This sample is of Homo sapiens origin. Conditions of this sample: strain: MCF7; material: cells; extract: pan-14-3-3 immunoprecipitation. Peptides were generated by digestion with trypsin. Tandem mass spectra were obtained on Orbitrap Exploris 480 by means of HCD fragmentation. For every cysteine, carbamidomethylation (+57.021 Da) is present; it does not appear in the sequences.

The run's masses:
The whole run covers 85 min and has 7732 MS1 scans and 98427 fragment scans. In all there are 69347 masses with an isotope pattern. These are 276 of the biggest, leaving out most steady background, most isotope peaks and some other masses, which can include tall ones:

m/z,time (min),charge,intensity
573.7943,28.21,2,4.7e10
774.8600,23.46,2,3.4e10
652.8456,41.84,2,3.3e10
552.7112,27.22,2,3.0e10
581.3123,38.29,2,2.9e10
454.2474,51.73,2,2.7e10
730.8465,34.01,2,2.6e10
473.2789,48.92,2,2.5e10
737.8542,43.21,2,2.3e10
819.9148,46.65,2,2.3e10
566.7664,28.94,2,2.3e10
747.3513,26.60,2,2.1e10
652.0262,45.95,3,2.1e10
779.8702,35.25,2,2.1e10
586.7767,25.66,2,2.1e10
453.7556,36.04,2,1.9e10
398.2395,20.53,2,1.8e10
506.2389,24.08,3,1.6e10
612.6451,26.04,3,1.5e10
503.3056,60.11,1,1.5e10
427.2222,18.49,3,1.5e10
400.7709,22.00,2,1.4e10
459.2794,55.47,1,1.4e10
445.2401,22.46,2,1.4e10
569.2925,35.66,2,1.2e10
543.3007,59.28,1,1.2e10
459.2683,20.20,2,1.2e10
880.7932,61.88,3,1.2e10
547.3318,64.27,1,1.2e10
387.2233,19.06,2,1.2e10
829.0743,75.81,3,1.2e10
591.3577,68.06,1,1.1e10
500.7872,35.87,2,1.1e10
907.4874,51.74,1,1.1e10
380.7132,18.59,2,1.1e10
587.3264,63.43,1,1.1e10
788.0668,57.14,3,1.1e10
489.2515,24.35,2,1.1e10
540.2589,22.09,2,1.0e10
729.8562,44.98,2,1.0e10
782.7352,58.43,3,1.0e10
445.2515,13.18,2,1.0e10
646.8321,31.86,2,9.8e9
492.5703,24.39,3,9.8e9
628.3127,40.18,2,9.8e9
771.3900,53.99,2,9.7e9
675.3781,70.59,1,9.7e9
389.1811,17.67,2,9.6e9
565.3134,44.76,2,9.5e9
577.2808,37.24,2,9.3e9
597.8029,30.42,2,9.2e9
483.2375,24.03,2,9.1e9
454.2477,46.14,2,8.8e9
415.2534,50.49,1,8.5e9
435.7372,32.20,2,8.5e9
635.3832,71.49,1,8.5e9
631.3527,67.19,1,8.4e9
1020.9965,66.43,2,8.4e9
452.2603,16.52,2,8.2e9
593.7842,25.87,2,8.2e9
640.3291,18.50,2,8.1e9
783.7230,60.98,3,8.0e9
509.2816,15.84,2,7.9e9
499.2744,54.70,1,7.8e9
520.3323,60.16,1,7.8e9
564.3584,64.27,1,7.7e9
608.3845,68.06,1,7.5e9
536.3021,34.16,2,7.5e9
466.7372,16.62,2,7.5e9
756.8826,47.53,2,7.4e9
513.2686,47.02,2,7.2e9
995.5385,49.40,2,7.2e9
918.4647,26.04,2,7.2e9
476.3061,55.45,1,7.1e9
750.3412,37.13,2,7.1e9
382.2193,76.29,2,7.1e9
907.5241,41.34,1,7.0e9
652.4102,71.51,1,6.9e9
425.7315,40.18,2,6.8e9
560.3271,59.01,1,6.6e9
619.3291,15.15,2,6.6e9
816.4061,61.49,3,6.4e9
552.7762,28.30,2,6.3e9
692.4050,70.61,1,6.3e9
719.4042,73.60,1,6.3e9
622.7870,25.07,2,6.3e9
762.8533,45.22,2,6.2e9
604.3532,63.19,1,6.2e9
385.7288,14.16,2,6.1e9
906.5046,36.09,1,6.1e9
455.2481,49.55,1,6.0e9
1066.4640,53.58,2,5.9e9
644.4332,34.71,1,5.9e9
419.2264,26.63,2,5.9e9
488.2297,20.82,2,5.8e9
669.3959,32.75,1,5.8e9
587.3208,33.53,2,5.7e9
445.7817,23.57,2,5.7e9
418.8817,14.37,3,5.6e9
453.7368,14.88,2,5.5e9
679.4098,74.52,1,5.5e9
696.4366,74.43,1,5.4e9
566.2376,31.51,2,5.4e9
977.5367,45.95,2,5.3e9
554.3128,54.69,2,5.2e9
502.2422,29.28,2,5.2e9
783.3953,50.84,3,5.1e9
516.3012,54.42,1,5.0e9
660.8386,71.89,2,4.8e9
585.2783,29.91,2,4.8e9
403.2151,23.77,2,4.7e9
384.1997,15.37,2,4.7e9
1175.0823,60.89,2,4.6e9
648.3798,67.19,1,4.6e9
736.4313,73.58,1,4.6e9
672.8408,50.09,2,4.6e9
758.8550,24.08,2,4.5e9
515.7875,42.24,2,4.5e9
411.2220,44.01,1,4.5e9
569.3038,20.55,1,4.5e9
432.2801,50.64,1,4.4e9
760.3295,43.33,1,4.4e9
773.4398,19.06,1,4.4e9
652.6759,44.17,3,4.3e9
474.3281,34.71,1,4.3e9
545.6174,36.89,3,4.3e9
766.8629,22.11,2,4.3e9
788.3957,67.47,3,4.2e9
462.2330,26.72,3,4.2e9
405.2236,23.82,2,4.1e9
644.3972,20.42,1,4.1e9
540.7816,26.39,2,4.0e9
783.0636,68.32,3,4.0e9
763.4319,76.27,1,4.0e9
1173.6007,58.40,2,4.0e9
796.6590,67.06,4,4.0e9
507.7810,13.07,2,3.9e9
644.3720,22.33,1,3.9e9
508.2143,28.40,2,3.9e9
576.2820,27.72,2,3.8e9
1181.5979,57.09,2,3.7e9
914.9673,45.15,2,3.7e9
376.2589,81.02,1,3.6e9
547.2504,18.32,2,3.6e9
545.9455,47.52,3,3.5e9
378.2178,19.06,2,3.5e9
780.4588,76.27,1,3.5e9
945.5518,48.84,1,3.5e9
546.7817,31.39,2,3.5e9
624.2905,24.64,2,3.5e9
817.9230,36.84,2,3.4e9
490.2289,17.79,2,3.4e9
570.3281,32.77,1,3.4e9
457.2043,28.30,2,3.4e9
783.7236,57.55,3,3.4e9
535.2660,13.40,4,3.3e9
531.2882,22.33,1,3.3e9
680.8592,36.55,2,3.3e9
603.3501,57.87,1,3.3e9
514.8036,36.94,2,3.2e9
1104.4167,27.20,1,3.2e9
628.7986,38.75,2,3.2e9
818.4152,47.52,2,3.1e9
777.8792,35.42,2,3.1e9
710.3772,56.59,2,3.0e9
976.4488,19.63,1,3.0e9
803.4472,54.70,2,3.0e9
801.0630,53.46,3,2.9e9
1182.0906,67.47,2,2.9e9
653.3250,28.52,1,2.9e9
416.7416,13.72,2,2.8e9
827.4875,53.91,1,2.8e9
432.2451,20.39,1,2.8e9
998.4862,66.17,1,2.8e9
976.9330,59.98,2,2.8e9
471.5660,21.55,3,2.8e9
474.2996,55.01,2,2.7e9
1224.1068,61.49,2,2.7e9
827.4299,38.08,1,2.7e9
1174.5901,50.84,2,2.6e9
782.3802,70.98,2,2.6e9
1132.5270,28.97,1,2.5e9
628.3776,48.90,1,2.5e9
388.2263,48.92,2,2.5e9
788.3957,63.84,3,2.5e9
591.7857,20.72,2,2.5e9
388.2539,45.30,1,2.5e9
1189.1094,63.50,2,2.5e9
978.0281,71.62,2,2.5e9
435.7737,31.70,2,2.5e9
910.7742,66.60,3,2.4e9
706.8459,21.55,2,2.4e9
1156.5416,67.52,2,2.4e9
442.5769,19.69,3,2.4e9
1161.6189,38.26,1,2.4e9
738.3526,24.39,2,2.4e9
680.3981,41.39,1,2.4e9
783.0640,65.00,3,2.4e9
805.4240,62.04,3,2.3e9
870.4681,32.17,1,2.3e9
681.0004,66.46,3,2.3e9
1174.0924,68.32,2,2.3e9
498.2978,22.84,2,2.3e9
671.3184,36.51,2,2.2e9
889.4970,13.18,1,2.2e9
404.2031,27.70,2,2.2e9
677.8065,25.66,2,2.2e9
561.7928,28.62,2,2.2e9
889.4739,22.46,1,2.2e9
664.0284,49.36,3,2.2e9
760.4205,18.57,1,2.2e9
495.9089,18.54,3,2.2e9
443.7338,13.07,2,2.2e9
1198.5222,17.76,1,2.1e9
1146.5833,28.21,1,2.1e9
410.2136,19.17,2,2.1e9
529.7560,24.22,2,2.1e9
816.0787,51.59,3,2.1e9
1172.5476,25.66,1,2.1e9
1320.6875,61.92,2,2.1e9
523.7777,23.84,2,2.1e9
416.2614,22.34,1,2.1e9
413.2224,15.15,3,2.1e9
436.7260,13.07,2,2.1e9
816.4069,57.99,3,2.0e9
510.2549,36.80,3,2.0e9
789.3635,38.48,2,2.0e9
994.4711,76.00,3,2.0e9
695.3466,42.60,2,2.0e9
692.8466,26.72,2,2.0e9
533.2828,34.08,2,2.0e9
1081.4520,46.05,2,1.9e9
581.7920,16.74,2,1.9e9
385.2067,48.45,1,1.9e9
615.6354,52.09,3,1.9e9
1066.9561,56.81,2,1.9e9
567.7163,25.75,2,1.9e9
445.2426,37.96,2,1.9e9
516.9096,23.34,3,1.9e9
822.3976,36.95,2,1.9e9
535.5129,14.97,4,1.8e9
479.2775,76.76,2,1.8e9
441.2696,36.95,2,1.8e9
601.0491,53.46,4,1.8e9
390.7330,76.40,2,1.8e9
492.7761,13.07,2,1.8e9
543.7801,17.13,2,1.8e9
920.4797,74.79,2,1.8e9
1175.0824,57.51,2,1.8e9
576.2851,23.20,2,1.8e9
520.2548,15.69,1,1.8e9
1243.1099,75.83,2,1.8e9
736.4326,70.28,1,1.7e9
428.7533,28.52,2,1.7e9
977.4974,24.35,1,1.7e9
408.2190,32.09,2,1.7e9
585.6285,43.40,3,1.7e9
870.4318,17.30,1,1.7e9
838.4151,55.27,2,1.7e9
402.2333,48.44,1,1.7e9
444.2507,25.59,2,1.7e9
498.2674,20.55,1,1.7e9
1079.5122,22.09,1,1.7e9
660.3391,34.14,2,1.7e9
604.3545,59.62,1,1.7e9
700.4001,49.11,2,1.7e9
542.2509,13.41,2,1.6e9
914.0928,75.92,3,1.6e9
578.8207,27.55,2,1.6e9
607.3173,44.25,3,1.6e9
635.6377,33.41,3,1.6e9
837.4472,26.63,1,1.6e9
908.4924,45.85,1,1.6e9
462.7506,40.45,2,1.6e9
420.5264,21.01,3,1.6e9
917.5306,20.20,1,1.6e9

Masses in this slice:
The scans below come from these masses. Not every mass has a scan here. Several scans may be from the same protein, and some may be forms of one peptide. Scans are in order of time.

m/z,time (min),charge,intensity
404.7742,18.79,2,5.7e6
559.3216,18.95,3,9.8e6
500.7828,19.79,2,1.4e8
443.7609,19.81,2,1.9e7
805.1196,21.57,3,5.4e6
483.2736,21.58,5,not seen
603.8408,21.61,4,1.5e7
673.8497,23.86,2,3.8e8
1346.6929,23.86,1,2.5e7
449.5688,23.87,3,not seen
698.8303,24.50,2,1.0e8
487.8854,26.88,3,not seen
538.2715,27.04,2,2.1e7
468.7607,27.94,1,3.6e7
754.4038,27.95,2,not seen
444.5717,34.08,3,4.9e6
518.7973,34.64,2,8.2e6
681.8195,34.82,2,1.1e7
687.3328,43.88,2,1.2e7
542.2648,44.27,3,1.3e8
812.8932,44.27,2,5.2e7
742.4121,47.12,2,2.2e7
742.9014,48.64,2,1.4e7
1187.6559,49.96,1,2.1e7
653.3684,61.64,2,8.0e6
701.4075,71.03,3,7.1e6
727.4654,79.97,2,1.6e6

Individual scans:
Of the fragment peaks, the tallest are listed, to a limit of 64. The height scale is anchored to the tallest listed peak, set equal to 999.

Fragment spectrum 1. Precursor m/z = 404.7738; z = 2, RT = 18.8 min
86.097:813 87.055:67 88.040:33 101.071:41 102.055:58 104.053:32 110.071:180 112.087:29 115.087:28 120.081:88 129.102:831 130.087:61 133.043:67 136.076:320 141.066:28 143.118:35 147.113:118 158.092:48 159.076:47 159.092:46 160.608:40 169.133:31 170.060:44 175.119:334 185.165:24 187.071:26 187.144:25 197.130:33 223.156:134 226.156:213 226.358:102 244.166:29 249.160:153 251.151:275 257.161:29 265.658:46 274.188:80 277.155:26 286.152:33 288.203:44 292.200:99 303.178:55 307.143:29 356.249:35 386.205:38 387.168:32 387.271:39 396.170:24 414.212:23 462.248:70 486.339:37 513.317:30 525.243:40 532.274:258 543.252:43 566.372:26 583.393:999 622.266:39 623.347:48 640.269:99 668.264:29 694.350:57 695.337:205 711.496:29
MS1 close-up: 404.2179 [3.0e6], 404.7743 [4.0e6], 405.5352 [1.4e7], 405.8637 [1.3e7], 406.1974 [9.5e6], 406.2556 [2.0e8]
Candidates:
  PKPVLVR	0.99
Annotated peaks: y1 = 175.12; y2 = 274.19; y3 = 387.27; y4 = 486.34; y5 = 583.39; y5^2 = 292.20; y6^2 = 356.25; b2 = 226.16; y1-NH3 = 158.09; y2-NH3 = 257.16; y5-NH3 = 566.37; immonium L/I = 86.10; immonium R-NH3 = 112.09

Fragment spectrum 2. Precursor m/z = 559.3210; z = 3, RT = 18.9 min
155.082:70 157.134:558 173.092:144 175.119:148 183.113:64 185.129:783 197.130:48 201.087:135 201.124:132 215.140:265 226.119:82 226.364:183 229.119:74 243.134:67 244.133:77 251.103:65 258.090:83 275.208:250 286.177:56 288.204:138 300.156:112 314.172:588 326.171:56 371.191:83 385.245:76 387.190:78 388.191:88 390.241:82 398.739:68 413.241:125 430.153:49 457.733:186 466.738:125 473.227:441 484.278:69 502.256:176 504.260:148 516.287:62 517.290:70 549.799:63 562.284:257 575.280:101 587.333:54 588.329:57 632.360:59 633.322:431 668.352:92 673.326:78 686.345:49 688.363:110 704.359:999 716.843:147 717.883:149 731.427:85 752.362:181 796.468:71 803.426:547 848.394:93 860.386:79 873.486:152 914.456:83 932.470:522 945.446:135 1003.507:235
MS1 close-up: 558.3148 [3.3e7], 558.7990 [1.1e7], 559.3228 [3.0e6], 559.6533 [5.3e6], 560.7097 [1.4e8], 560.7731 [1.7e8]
Candidates:
  KIVTSSETVVKPMTR	0.60
Annotated peaks: y1 = 175.12; y4 = 504.26; y5 = 632.36; y6 = 731.43; y12^2 = 668.35; y13^2 = 717.88

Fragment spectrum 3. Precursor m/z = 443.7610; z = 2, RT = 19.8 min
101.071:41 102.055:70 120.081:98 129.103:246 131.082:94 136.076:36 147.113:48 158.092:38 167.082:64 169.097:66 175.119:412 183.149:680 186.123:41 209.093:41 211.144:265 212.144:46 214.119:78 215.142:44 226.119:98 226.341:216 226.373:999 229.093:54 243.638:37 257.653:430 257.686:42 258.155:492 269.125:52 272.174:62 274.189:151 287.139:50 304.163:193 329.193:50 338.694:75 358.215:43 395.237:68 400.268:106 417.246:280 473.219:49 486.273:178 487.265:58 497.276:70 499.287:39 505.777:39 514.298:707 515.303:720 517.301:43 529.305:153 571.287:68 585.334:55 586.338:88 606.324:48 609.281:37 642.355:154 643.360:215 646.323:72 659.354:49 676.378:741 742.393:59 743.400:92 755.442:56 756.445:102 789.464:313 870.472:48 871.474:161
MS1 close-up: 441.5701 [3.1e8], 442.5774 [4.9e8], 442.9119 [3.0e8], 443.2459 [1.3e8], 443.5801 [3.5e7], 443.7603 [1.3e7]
Candidates:
  PLFEKPR	0.99
Annotated peaks: y1 = 175.12; y2 = 272.17; y3 = 400.27; y4 = 529.31; y5 = 676.38; y5^2 = 338.69; y6 = 789.46; y6^2 = 395.24; b2 = 211.14; b3 = 358.22; b4 = 487.27; y1-NH3 = 158.09; y5-NH3 = 659.35; a2 = 183.15; immonium E = 102.06; immonium F = 120.08

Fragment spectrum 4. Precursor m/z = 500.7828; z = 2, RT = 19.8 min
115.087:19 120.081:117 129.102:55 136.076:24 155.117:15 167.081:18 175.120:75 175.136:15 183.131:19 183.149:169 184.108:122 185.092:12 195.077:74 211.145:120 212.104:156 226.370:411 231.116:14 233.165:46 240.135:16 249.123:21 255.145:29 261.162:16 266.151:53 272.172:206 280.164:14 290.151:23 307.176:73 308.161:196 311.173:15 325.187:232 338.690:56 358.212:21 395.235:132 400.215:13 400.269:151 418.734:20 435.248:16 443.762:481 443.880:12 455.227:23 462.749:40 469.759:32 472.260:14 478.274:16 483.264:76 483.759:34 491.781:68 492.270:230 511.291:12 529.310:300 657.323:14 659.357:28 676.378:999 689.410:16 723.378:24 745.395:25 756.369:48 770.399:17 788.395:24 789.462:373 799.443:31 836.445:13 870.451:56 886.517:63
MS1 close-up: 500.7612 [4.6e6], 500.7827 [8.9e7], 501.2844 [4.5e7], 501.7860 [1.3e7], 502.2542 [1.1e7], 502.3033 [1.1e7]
Relative to scan 3, the neutral mass is about 114.04 Da heavier. The two peak together, so the shorter may have broken off the longer in the ion source. The peaks in common include that scan's y1, y2, y3, y4, y5, y5^2, y6 and y6^2. Moved by the same mass: scan 3's b2 to 325.19 (b3 here), b3 to 472.26 (b4 here).
Candidates:
  NPLFEKPR	0.99
Annotated peaks: y1 = 175.12; y2 = 272.17; y3 = 400.27; y4 = 529.31; y5 = 676.38; y5^2 = 338.69; y6 = 789.46; y6^2 = 395.24; y7 = 886.52; y7^2 = 443.76; b2 = 212.10; b3 = 325.19; b4 = 472.26; y2-NH3 = 255.15; y5-NH3 = 659.36; y7-NH3^2 = 435.25; b2-NH3 = 195.08; b3-H2O = 307.18; b3-NH3 = 308.16; b4-NH3 = 455.23; a2 = 184.11; precursor-H2O^2 = 491.78; precursor-NH3^2 = 492.27; internal-PL-CO = 183.15; internal-PL = 211.15; internal-LF-CO = 233.17; internal-LF = 261.16; internal-PLF = 358.21; immonium F = 120.08

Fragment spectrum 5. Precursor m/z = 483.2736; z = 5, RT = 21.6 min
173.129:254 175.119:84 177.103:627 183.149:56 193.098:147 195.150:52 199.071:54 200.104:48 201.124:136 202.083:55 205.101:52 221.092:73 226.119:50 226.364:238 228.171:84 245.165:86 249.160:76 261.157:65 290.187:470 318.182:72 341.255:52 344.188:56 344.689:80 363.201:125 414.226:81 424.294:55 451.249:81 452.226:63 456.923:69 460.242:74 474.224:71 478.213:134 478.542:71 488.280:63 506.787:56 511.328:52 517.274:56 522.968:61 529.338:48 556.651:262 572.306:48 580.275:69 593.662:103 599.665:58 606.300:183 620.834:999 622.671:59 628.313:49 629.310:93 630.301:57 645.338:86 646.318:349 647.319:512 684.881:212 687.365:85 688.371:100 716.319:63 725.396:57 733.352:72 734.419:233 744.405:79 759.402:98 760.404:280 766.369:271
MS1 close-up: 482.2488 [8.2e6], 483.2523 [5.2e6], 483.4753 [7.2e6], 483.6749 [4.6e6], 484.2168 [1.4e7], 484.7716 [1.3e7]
Candidates:
  KIVTSSETVVKPMTRPQAVNAR	0.99
Annotated peaks: y1 = 175.12; y9^2 = 506.79; y10^2 = 572.31; y11^2 = 620.83; y11^3 = 414.23; y12^2 = 684.88; y12^3 = 456.92; y13^2 = 734.42; y14^3 = 522.97; y15^3 = 556.65; y16^3 = 599.67; b3 = 341.26; b5 = 529.34; b4-H2O = 424.29; b5-H2O = 511.33

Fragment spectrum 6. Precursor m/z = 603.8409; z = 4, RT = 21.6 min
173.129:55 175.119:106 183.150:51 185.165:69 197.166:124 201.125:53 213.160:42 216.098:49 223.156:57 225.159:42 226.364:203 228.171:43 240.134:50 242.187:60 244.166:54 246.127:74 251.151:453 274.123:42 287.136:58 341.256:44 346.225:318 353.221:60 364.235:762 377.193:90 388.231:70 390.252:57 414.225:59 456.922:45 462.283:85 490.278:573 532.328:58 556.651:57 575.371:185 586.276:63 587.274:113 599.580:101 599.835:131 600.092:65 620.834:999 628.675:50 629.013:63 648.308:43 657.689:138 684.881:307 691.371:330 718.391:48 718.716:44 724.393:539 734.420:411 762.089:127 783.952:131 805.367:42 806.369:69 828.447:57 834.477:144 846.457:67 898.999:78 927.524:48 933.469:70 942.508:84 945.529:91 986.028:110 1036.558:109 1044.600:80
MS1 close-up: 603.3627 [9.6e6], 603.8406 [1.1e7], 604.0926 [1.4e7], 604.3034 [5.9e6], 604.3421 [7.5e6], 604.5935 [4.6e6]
The same neutral mass as scan 5, at another charge and at about the same time. The peaks in common include scan 5's b3, y1, y11^2, y11^3, y12^2, y12^3, y13^2 and y15^3.
Candidates:
  KIVTSSETVVKPMTRPQAVNAR	0.99
Annotated peaks: y1 = 175.12; y11^2 = 620.83; y11^3 = 414.23; y12^2 = 684.88; y12^3 = 456.92; y13^2 = 734.42; y14^2 = 783.95; y15^2 = 834.48; y15^3 = 556.65; y16^2 = 899.00; y17^2 = 942.51; y17^3 = 628.68; y18^2 = 986.03; y18^3 = 657.69; y19^2 = 1036.56; y19^3 = 691.37; y20^3 = 724.39; y21^3 = 762.09; b2 = 242.19; b3 = 341.26; b8 = 846.46; b9 = 945.53; b10 = 1044.60; b2-NH3 = 225.16; b8-H2O = 828.45; b9-H2O = 927.52; precursor-NH3^4 = 599.58; internal-VT-CO = 173.13; internal-IV-CO = 185.17; internal-VT = 201.13; internal-IV = 213.16; internal-VK = 228.17; precursor-NH3^4 13C = 599.84; y17^3 13C = 629.01

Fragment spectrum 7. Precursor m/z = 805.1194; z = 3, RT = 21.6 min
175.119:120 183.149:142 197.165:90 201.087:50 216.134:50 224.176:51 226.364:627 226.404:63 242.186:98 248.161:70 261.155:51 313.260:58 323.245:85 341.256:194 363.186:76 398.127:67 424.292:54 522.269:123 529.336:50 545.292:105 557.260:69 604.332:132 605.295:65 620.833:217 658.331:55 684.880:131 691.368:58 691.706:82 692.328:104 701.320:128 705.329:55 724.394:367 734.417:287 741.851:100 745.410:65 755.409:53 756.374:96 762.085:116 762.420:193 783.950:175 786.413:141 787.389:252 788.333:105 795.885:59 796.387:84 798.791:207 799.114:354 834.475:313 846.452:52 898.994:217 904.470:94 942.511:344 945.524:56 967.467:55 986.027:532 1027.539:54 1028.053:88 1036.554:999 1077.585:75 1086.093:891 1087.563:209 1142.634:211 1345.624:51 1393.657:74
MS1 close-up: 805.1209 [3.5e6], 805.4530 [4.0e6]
Candidates:
  KIVTSSETVVKPMTRPQAVNAR via the M+1 peak	0.99
Annotated peaks: y1 = 175.12; y11^2 = 620.83; y12^2 = 684.88; y13^2 = 734.42; y14^2 = 783.95; y15^2 = 834.48; y16^2 = 898.99; y17^2 = 942.51; y18^2 = 986.03; y19^2 = 1036.55; y19^3 = 691.37; y20^2 = 1086.09; y20^3 = 724.39; y21^2 = 1142.63; y21^3 = 762.09; b2 = 242.19; b3 = 341.26; b5 = 529.34; b7 = 745.41; b8 = 846.45; b9 = 945.52; y19-H2O^2 = 1027.54; b2-H2O = 224.18; b3-H2O = 323.25; b4-H2O = 424.29; a3 = 313.26; precursor-NH3^3 = 799.11; y19^3 13C = 691.71; y21^3 13C = 762.42

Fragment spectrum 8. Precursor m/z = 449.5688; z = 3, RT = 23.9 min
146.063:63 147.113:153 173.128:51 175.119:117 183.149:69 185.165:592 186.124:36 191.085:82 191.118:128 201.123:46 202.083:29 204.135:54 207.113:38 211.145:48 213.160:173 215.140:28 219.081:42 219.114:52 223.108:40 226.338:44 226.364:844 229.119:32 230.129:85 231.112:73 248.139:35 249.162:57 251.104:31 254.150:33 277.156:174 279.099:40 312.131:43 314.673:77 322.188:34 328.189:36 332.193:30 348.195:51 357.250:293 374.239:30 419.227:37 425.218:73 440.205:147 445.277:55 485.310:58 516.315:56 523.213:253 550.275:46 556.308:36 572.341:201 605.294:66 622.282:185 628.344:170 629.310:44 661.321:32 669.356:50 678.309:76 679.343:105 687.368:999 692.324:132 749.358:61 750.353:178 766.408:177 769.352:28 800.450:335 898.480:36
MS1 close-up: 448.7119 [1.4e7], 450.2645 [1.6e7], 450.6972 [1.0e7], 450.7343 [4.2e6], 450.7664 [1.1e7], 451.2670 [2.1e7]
Candidates:
  NQSIIVSGESGAGK	0.90
Annotated peaks: y1 = 147.11; y2 = 204.14; y4 = 332.19; y5 = 419.23; y7 = 605.29; y8 = 692.32; b5 = 556.31; y2-H2O = 186.12; b3-H2O = 312.13; b4-H2O = 425.22

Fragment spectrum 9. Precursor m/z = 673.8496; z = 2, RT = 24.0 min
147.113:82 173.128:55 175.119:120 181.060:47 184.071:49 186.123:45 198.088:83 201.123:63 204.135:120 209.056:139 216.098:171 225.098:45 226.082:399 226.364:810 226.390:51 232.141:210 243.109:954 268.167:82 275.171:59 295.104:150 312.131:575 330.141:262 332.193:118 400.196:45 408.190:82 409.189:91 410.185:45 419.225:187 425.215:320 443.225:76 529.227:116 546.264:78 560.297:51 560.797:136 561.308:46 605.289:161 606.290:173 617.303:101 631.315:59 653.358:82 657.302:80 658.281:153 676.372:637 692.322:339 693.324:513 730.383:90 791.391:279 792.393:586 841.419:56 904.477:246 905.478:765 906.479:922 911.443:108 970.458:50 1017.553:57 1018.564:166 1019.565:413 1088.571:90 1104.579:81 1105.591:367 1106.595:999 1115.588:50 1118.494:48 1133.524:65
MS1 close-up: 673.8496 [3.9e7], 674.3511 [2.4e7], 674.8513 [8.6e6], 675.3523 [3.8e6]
Same neutral mass as scan 8, at another charge and at about the same time. Recurring here: scan 8's y1, y2, y4, y5, y7 and y8.
Candidates:
  NQSIIVSGESGAGK	0.99
Annotated peaks: y1 = 147.11; y2 = 204.14; y3 = 275.17; y4 = 332.19; y5 = 419.23; y7 = 605.29; y8 = 692.32; y9 = 791.39; y10 = 904.48; y11 = 1017.55; b2 = 243.11; b3 = 330.14; b4 = 443.23; y2-H2O = 186.12; b2-H2O = 225.10; b2-NH3 = 226.08; b3-H2O = 312.13; b4-H2O = 425.22; b9-NH3 = 911.44; internal-SGA-H2O = 198.09; internal-SGA = 216.10

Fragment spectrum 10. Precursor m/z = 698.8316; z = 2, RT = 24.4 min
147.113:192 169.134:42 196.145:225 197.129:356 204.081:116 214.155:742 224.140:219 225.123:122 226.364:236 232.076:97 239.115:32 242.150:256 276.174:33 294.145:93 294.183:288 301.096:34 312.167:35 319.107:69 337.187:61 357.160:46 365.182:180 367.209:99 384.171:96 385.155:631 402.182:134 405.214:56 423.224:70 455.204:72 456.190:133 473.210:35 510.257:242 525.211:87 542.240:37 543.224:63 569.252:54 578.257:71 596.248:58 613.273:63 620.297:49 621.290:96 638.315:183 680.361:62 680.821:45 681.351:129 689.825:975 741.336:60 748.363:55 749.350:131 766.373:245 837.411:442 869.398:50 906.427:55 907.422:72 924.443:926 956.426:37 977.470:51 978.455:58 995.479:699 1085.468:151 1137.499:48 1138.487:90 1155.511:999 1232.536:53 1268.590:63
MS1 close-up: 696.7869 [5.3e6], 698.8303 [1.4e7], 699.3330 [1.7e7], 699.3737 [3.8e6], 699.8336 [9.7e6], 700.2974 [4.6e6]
Candidates:
  QLCASAQQSEFK	0.99
Annotated peaks: y1 = 147.11; y2 = 294.18; y3 = 423.22; y4 = 510.26; y5 = 638.32; y6 = 766.37; y7 = 837.41; y8 = 924.44; y9 = 995.48; y10 = 1155.51; y10^2 = 578.26; y11 = 1268.59; b2 = 242.15; b3 = 402.18; y3-H2O = 405.21; y5-NH3 = 621.29; y6-H2O = 748.36; y6-NH3 = 749.35; y8-H2O = 906.43; y8-NH3 = 907.42; y9-H2O = 977.47; y9-NH3 = 978.46; y10-H2O = 1137.50; y10-NH3 = 1138.49; y10-H2O^2 = 569.25; b2-H2O = 224.14; b2-NH3 = 225.12; b3-H2O = 384.17; b3-NH3 = 385.16; b4-H2O = 455.20; b4-NH3 = 456.19; b5-H2O = 542.24; b5-NH3 = 543.22; b6-H2O = 613.27; b7-H2O = 741.34; b8-H2O = 869.40; b9-H2O = 956.43; b10-H2O = 1085.47; b11-H2O = 1232.54; a2 = 214.16; precursor-H2O^2 = 689.83; internal-CA-CO = 204.08; internal-CA = 232.08; internal-CAS-H2O = 301.10; internal-CAS = 319.11

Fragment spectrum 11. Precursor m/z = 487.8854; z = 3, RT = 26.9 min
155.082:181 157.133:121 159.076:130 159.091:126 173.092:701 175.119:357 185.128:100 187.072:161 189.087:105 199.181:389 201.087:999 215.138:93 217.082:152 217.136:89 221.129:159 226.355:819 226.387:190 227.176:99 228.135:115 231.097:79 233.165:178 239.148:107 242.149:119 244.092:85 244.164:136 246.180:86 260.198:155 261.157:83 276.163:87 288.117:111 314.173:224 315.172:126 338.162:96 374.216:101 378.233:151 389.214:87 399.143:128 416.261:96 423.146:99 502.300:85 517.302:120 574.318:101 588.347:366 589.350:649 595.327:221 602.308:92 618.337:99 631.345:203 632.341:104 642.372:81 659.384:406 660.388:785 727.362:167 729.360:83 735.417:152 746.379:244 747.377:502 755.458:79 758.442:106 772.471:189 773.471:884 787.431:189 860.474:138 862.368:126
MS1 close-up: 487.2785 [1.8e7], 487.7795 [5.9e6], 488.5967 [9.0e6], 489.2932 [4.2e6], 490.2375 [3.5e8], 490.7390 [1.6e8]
Candidates:
  THCPPCNPGFFK	0.90
Annotated peaks: y3^2 = 221.13; y5 = 595.33; b3 = 399.14

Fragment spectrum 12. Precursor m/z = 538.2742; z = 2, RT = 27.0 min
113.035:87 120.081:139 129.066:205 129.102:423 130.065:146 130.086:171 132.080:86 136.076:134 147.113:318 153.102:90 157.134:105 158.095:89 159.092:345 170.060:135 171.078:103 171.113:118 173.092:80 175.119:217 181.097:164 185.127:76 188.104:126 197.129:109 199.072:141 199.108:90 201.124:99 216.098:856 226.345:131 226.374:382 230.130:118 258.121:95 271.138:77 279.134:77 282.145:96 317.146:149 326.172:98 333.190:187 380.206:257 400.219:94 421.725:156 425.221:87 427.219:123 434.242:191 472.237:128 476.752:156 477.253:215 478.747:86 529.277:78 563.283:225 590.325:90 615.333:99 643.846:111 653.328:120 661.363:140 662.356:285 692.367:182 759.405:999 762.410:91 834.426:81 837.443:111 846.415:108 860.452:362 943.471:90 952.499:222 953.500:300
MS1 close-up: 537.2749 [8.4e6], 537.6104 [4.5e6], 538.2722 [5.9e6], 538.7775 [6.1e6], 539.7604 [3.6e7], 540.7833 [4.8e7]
Candidates:
  TNTPVETWK	0.99
Annotated peaks: y1 = 147.11; y2 = 333.19; y3 = 434.24; y4 = 563.28; y4^2 = 282.15; y5 = 662.36; y6 = 759.41; y6^2 = 380.21; y7 = 860.45; b2 = 216.10; b3 = 317.15; y1-H2O = 129.10; y1-NH3 = 130.09; y7-H2O^2 = 421.73; y8-H2O^2 = 478.75; b2-NH3 = 199.07; a2 = 188.10; internal-TP-CO = 171.11; internal-TP-H2O = 181.10; internal-PV = 197.13; internal-TP = 199.11; internal-PVE = 326.17; internal-TPVE = 427.22; immonium W = 159.09

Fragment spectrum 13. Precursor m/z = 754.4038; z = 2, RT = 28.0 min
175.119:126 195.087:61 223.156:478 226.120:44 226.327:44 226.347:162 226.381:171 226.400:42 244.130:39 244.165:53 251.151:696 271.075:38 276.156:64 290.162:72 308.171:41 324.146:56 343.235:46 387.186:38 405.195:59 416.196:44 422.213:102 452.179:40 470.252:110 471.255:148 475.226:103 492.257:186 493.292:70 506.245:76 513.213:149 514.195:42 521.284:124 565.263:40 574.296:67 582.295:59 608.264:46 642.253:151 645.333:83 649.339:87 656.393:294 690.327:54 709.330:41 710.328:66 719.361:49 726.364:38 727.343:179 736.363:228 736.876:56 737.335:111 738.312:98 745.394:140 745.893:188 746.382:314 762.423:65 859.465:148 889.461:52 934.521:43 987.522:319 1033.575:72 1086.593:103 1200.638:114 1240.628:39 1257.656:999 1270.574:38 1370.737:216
Candidates:
  HLGNVQITAVGNER	0.99
Annotated peaks: y1 = 175.12; y4 = 475.23; y5 = 574.30; y6 = 645.33; y7 = 746.38; y8 = 859.47; y9 = 987.52; y10 = 1086.59; y11 = 1200.64; y12 = 1257.66; y13 = 1370.74; b2 = 251.15; b3 = 308.17; b4 = 422.21; b5 = 521.28; b6 = 649.34; b7 = 762.42; b9 = 934.52; b10 = 1033.58; y12-NH3 = 1240.63; b3-H2O = 290.16; a2 = 223.16; a5 = 493.29; precursor-H2O^2 = 745.39; precursor-NH3^2 = 745.89

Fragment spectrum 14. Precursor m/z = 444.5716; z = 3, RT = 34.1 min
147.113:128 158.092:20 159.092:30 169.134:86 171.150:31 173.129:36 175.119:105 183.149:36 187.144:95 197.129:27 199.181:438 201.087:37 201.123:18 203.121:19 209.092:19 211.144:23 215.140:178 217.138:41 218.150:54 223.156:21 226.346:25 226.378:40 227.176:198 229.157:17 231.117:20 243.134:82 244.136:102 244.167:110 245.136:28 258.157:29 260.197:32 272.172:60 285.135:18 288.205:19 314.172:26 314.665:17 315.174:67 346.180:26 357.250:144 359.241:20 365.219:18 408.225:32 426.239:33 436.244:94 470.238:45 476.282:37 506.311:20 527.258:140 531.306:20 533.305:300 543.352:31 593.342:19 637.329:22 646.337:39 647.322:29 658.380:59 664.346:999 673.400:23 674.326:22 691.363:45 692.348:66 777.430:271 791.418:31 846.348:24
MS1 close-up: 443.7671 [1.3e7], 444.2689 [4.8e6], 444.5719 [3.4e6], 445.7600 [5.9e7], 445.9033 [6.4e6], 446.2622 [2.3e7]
Candidates:
  RTPDGFDSVPLK	0.90
Annotated peaks: y1 = 147.11; y2 = 260.20; y3 = 357.25; y5 = 543.35; y6 = 658.38; b2 = 258.16; b4 = 470.24; b5 = 527.26; b6 = 674.33; a6 = 646.34

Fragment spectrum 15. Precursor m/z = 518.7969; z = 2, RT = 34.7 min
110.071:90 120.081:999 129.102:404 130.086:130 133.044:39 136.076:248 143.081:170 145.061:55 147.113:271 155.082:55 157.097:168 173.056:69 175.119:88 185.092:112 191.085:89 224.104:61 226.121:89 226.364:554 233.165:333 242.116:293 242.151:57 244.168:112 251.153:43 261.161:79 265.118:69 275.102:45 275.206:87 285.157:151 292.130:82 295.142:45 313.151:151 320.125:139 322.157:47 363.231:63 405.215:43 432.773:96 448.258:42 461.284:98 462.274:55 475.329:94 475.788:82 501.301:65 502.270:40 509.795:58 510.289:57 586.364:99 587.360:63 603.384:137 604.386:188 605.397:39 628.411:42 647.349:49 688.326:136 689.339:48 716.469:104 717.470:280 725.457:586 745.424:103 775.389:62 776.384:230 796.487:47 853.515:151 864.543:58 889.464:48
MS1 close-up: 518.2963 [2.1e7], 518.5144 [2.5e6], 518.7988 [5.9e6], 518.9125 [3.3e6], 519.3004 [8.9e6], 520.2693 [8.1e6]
Candidates:
  KEFQPFLK	0.40
Annotated peaks: y1 = 147.11; b3 = 405.22; y1-H2O = 129.10; y1-NH3 = 130.09; precursor-H2O^2 = 509.80; precursor-NH3^2 = 510.29; immonium F = 120.08

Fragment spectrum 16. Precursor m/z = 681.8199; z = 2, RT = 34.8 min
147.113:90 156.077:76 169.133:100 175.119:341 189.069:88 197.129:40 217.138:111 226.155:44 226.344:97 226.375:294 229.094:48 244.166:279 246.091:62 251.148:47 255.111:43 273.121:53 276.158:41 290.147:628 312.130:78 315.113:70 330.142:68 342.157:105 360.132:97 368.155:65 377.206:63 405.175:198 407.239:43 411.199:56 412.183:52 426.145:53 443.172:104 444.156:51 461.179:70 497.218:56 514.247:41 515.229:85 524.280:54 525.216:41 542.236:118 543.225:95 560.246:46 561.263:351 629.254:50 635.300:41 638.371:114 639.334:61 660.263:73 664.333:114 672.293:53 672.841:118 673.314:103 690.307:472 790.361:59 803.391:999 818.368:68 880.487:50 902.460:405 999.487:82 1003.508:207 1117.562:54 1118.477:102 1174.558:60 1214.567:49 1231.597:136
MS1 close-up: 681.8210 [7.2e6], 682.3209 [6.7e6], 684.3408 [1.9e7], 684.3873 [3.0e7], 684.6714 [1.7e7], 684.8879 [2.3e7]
Candidates:
  MGGNTVIEGVN[+0.9840]DR	0.99
Annotated peaks: y1 = 175.12; y2 = 290.15; y3 = 405.18; y5 = 561.26; y6 = 690.31; y7 = 803.39; y8 = 902.46; y9 = 1003.51; y10 = 1117.56; y11 = 1174.56; y12 = 1231.60; b2 = 189.07; b3 = 246.09; b4 = 360.13; b5 = 461.18; b6 = 560.25; y2-NH3 = 273.12; y6-H2O = 672.29; y12-NH3 = 1214.57; b5-H2O = 443.17; b5-NH3 = 444.16; b6-H2O = 542.24; b6-NH3 = 543.23; precursor-NH3^2 = 673.31; internal-GGN = 229.09; internal-GGNT = 330.14

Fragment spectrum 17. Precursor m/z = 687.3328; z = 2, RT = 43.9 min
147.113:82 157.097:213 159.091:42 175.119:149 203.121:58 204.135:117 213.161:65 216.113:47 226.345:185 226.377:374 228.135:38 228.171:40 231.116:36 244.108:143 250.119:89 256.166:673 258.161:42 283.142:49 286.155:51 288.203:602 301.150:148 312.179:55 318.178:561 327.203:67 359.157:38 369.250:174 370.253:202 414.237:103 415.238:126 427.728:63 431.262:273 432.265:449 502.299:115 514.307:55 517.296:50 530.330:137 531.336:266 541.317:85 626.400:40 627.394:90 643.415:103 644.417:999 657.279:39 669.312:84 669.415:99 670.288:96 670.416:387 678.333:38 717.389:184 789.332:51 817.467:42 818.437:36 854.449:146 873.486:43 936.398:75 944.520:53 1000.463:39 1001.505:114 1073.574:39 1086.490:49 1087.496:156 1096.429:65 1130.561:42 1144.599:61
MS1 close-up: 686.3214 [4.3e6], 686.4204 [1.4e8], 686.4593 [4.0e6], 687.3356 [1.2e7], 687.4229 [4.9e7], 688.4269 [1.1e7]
Candidates:
  GWEFHSVELNR	0.90
Annotated peaks: y1 = 175.12; y6 = 717.39; y7 = 854.45; y7^2 = 427.73; y9 = 1130.56; b2 = 244.11; b5 = 657.28; a2 = 216.11; precursor-H2O^2 = 678.33; immonium W = 159.09

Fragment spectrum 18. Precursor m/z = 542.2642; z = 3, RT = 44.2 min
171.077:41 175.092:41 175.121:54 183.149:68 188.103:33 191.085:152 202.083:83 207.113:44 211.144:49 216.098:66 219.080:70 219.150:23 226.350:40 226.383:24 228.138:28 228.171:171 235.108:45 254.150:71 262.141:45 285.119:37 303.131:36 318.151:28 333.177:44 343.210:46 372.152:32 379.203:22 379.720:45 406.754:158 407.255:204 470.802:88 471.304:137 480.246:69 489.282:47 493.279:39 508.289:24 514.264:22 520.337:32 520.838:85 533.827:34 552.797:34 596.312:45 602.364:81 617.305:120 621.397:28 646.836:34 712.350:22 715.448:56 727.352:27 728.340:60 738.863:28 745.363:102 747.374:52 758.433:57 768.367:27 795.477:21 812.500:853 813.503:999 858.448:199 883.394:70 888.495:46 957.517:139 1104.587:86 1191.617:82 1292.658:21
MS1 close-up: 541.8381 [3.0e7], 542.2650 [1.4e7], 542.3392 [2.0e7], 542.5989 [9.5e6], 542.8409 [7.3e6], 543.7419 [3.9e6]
Candidates:
  MSNTSFVIQHFADK	0.99
Annotated peaks: y2 = 262.14; y3 = 333.18; y4 = 480.25; y5 = 617.31; y6 = 745.36; y7 = 858.45; y8 = 957.52; y9 = 1104.59; y9^2 = 552.80; y10 = 1191.62; y10^2 = 596.31; y11 = 1292.66; y11^2 = 646.84; y13^2 = 747.37; b2 = 219.08; y6-H2O = 727.35; y6-NH3 = 728.34; y13-NH3^2 = 738.86; a2 = 191.09; internal-SNT-H2O = 285.12; internal-SNT = 303.13

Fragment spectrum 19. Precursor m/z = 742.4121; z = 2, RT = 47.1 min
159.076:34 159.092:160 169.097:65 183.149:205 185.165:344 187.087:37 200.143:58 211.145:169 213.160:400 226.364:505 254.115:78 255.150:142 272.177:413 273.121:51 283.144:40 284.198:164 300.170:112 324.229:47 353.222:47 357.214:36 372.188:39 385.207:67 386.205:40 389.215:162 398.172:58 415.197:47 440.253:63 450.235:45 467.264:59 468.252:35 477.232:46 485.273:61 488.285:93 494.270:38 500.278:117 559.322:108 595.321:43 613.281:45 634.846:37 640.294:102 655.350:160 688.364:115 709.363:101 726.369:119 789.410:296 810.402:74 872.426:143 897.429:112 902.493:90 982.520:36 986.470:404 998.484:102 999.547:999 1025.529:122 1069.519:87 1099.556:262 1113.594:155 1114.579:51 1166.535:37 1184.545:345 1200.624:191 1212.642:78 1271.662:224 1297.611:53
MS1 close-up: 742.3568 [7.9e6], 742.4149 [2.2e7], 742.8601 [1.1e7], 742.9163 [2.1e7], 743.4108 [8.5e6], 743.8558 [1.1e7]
Candidates:
  VLASNPITEAVGNAK	0.99
Annotated peaks: y4 = 389.22; y5 = 488.29; y6 = 559.32; y7 = 688.36; y8 = 789.41; y9 = 902.49; y10 = 999.55; y10^2 = 500.28; y11 = 1113.59; y12 = 1200.62; y13 = 1271.66; b2 = 213.16; b3 = 284.20; b5 = 485.27; y4-NH3 = 372.19; y8-H2O^2 = 386.21; y10-NH3 = 982.52; b4-H2O = 353.22; b5-H2O = 467.26; a2 = 185.17; internal-AS = 159.08; internal-PI-CO = 183.15; internal-PI = 211.15; internal-ASN = 273.12
Further peaks fit a co-eluting peptide: WIDATSGIYNSEK (2+, m/z 742.36): b2 = 300.17; b3 = 415.20; y4 = 477.23; y5 = 640.29; y7 = 810.40; y8 = 897.43; y9 = 998.48; y10 = 1069.52; y11 = 1184.55

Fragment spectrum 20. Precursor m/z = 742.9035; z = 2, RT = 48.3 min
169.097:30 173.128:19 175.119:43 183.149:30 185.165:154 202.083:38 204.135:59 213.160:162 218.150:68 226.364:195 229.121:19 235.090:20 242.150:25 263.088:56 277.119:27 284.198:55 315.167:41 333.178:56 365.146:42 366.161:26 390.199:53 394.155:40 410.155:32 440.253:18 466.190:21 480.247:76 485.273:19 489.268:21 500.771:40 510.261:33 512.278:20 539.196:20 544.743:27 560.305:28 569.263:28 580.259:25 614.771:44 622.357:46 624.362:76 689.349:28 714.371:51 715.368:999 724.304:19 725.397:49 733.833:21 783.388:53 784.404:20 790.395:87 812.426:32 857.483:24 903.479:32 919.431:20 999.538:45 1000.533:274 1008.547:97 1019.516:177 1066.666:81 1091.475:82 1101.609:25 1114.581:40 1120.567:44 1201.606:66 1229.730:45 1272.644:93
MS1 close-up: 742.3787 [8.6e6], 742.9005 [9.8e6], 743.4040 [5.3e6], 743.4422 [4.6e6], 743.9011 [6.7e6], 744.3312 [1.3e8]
Against scan 19, the neutral mass is about 0.98 Da heavier. The peaks in common include scan 19's b2, b3 and b5. Shifted by that mass: scan 19's y4 to 390.20, y5 to 489.27, y6 to 560.31, y7 to 689.35, y8 to 790.40.
Candidates:
  VLASNPITEAVGN[+0.9840]AK	0.98
Annotated peaks: y2 = 218.15; y3 = 333.18; y4 = 390.20; y5 = 489.27; y6 = 560.31; y7 = 689.35; y8 = 790.40; y9 = 903.48; y10 = 1000.53; y10^2 = 500.77; y11 = 1114.58; y12 = 1201.61; y13 = 1272.64; b2 = 213.16; b3 = 284.20; b5 = 485.27; y3-H2O = 315.17; a2 = 185.17

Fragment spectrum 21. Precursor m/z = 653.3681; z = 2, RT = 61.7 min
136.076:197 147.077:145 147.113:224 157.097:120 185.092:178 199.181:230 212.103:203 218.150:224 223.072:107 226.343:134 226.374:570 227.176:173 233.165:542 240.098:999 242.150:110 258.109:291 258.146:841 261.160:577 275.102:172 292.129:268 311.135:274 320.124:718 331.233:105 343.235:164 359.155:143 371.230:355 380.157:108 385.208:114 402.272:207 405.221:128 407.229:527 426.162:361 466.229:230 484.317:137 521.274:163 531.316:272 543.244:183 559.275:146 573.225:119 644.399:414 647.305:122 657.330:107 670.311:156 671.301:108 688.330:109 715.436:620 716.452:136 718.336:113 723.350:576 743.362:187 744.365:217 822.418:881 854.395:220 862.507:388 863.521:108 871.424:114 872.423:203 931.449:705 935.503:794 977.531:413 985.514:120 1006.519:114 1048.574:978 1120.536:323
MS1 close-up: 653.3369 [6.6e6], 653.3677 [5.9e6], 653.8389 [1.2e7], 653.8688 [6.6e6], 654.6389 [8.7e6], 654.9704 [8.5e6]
Candidates:
  SGIILVAMNPYK	0.99
Annotated peaks: y1 = 147.11; y3 = 407.23; y4 = 521.27; y6 = 723.35; y7 = 822.42; y8 = 935.50; b3 = 258.15; b4 = 371.23; b5 = 484.32; a4 = 343.24; immonium Y = 136.08

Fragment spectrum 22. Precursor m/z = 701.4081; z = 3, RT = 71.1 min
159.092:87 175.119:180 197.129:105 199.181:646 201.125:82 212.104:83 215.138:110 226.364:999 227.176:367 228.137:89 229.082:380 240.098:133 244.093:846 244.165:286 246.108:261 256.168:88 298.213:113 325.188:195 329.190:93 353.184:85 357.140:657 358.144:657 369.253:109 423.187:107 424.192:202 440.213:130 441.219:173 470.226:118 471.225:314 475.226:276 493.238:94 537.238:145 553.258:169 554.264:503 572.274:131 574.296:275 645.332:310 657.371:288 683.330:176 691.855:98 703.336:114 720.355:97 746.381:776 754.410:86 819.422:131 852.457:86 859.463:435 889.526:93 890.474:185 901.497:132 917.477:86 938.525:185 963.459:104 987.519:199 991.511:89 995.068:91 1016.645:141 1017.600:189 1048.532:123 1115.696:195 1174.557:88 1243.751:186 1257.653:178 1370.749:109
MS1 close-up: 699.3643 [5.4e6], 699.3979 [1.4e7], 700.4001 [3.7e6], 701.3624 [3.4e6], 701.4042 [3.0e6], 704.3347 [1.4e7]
Relative to scan 13, the neutral mass is about 594.41 Da heavier. Recurring here: that scan's y4, y5, y6, y7, y8, y9, y12 and y13. Moved by the same mass: that scan's b5 to 1115.70 (b11 here), b6 to 1243.75 (b12 here).
Candidates:
  ILAAILHLGNVQITAVGNER	0.99
Annotated peaks: y1 = 175.12; y4 = 475.23; y5 = 574.30; y6 = 645.33; y7 = 746.38; y8 = 859.46; y9 = 987.52; y12 = 1257.65; y13 = 1370.75; y14^2 = 754.41; y18^2 = 938.53; y19^2 = 995.07; b2 = 227.18; b3 = 298.21; b4 = 369.25; b11 = 1115.70; b12 = 1243.75; a2 = 199.18; internal-AVG = 228.14; internal-LAA = 256.17

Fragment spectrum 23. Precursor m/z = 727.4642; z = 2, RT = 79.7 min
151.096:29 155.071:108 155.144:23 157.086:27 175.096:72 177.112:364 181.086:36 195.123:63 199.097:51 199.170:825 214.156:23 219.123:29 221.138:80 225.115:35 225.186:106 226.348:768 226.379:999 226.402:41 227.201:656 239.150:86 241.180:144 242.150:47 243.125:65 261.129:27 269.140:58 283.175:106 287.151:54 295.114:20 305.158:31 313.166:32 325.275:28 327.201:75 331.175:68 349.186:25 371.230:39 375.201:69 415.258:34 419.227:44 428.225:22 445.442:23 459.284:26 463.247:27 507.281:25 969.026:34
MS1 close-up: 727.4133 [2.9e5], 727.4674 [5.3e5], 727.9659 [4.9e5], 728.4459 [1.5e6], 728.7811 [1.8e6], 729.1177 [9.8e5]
Candidates: unassigned

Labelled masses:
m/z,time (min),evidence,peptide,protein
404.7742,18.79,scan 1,PKPVLVR,ELAPOR1
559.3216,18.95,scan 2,KIVTSSETVVKPMTR (uncertain),"MYO5C, if the peptide is right"
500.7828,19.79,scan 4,NPLFEKPR,MYO5C
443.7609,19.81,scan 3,PLFEKPR,MYO5C
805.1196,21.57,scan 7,KIVTSSETVVKPMTRPQAVNAR via the M+1 peak,MYO5C
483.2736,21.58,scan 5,KIVTSSETVVKPMTRPQAVNAR,MYO5C
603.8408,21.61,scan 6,KIVTSSETVVKPMTRPQAVNAR,MYO5C
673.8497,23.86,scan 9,NQSIIVSGESGAGK,MYO5C (or a close relative)
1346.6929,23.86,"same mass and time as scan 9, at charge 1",NQSIIVSGESGAGK,MYO5C (or a close relative)
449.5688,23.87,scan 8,NQSIIVSGESGAGK,MYO5C (or a close relative)
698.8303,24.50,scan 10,QLCASAQQSEFK,MYO5C
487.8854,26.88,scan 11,THCPPCNPGFFK,ELAPOR1
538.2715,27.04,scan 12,TNTPVETWK,ELAPOR1
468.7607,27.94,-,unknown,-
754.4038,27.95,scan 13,HLGNVQITAVGNER,MYO5C
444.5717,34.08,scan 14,RTPDGFDSVPLK,ELAPOR1
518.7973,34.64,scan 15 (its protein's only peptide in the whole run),KEFQPFLK (only a guess),"IFIH1, if the peptide is right (rests on one peptide)"
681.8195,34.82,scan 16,MGGNTVIEGVN[+0.9840]DR,MYO5C
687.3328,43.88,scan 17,GWEFHSVELNR,ELAPOR1
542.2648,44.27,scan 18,MSNTSFVIQHFADK,MYO5C
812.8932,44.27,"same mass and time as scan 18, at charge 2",MSNTSFVIQHFADK,MYO5C
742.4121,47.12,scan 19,VLASNPITEAVGNAK,MYO5C
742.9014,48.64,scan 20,VLASNPITEAVGN[+0.9840]AK,MYO5C
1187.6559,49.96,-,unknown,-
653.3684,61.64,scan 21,SGIILVAMNPYK,MYO5C
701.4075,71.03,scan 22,ILAAILHLGNVQITAVGNER,MYO5C
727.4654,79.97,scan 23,unknown,-

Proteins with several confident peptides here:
- Scans 1, 11, 12, 14 and 17: 5 peptides of Endosome/lysosome-associated apoptosis and autophagy regulator 1 (ELAPOR1, Q6UXG2). These scans cover residues 227-237, 256-262, 377-388, 521-529 and 992-1003 of its 1013 residues.
- Scans 3, 4, 5, 6, 7, 8, 9, 10, 13, 16, 18, 19, 20, 21 and 22: 11 peptides of Unconventional myosin-Vc (MYO5C, Q9NQX4). These scans cover residues 101-112, 154-167, 194-208, 262-273, 288-300, 326-345, 377-398 and 533-554 of its 1742 residues. 1 of the peptides could also come from a close relative. Scan 2 may belong here too.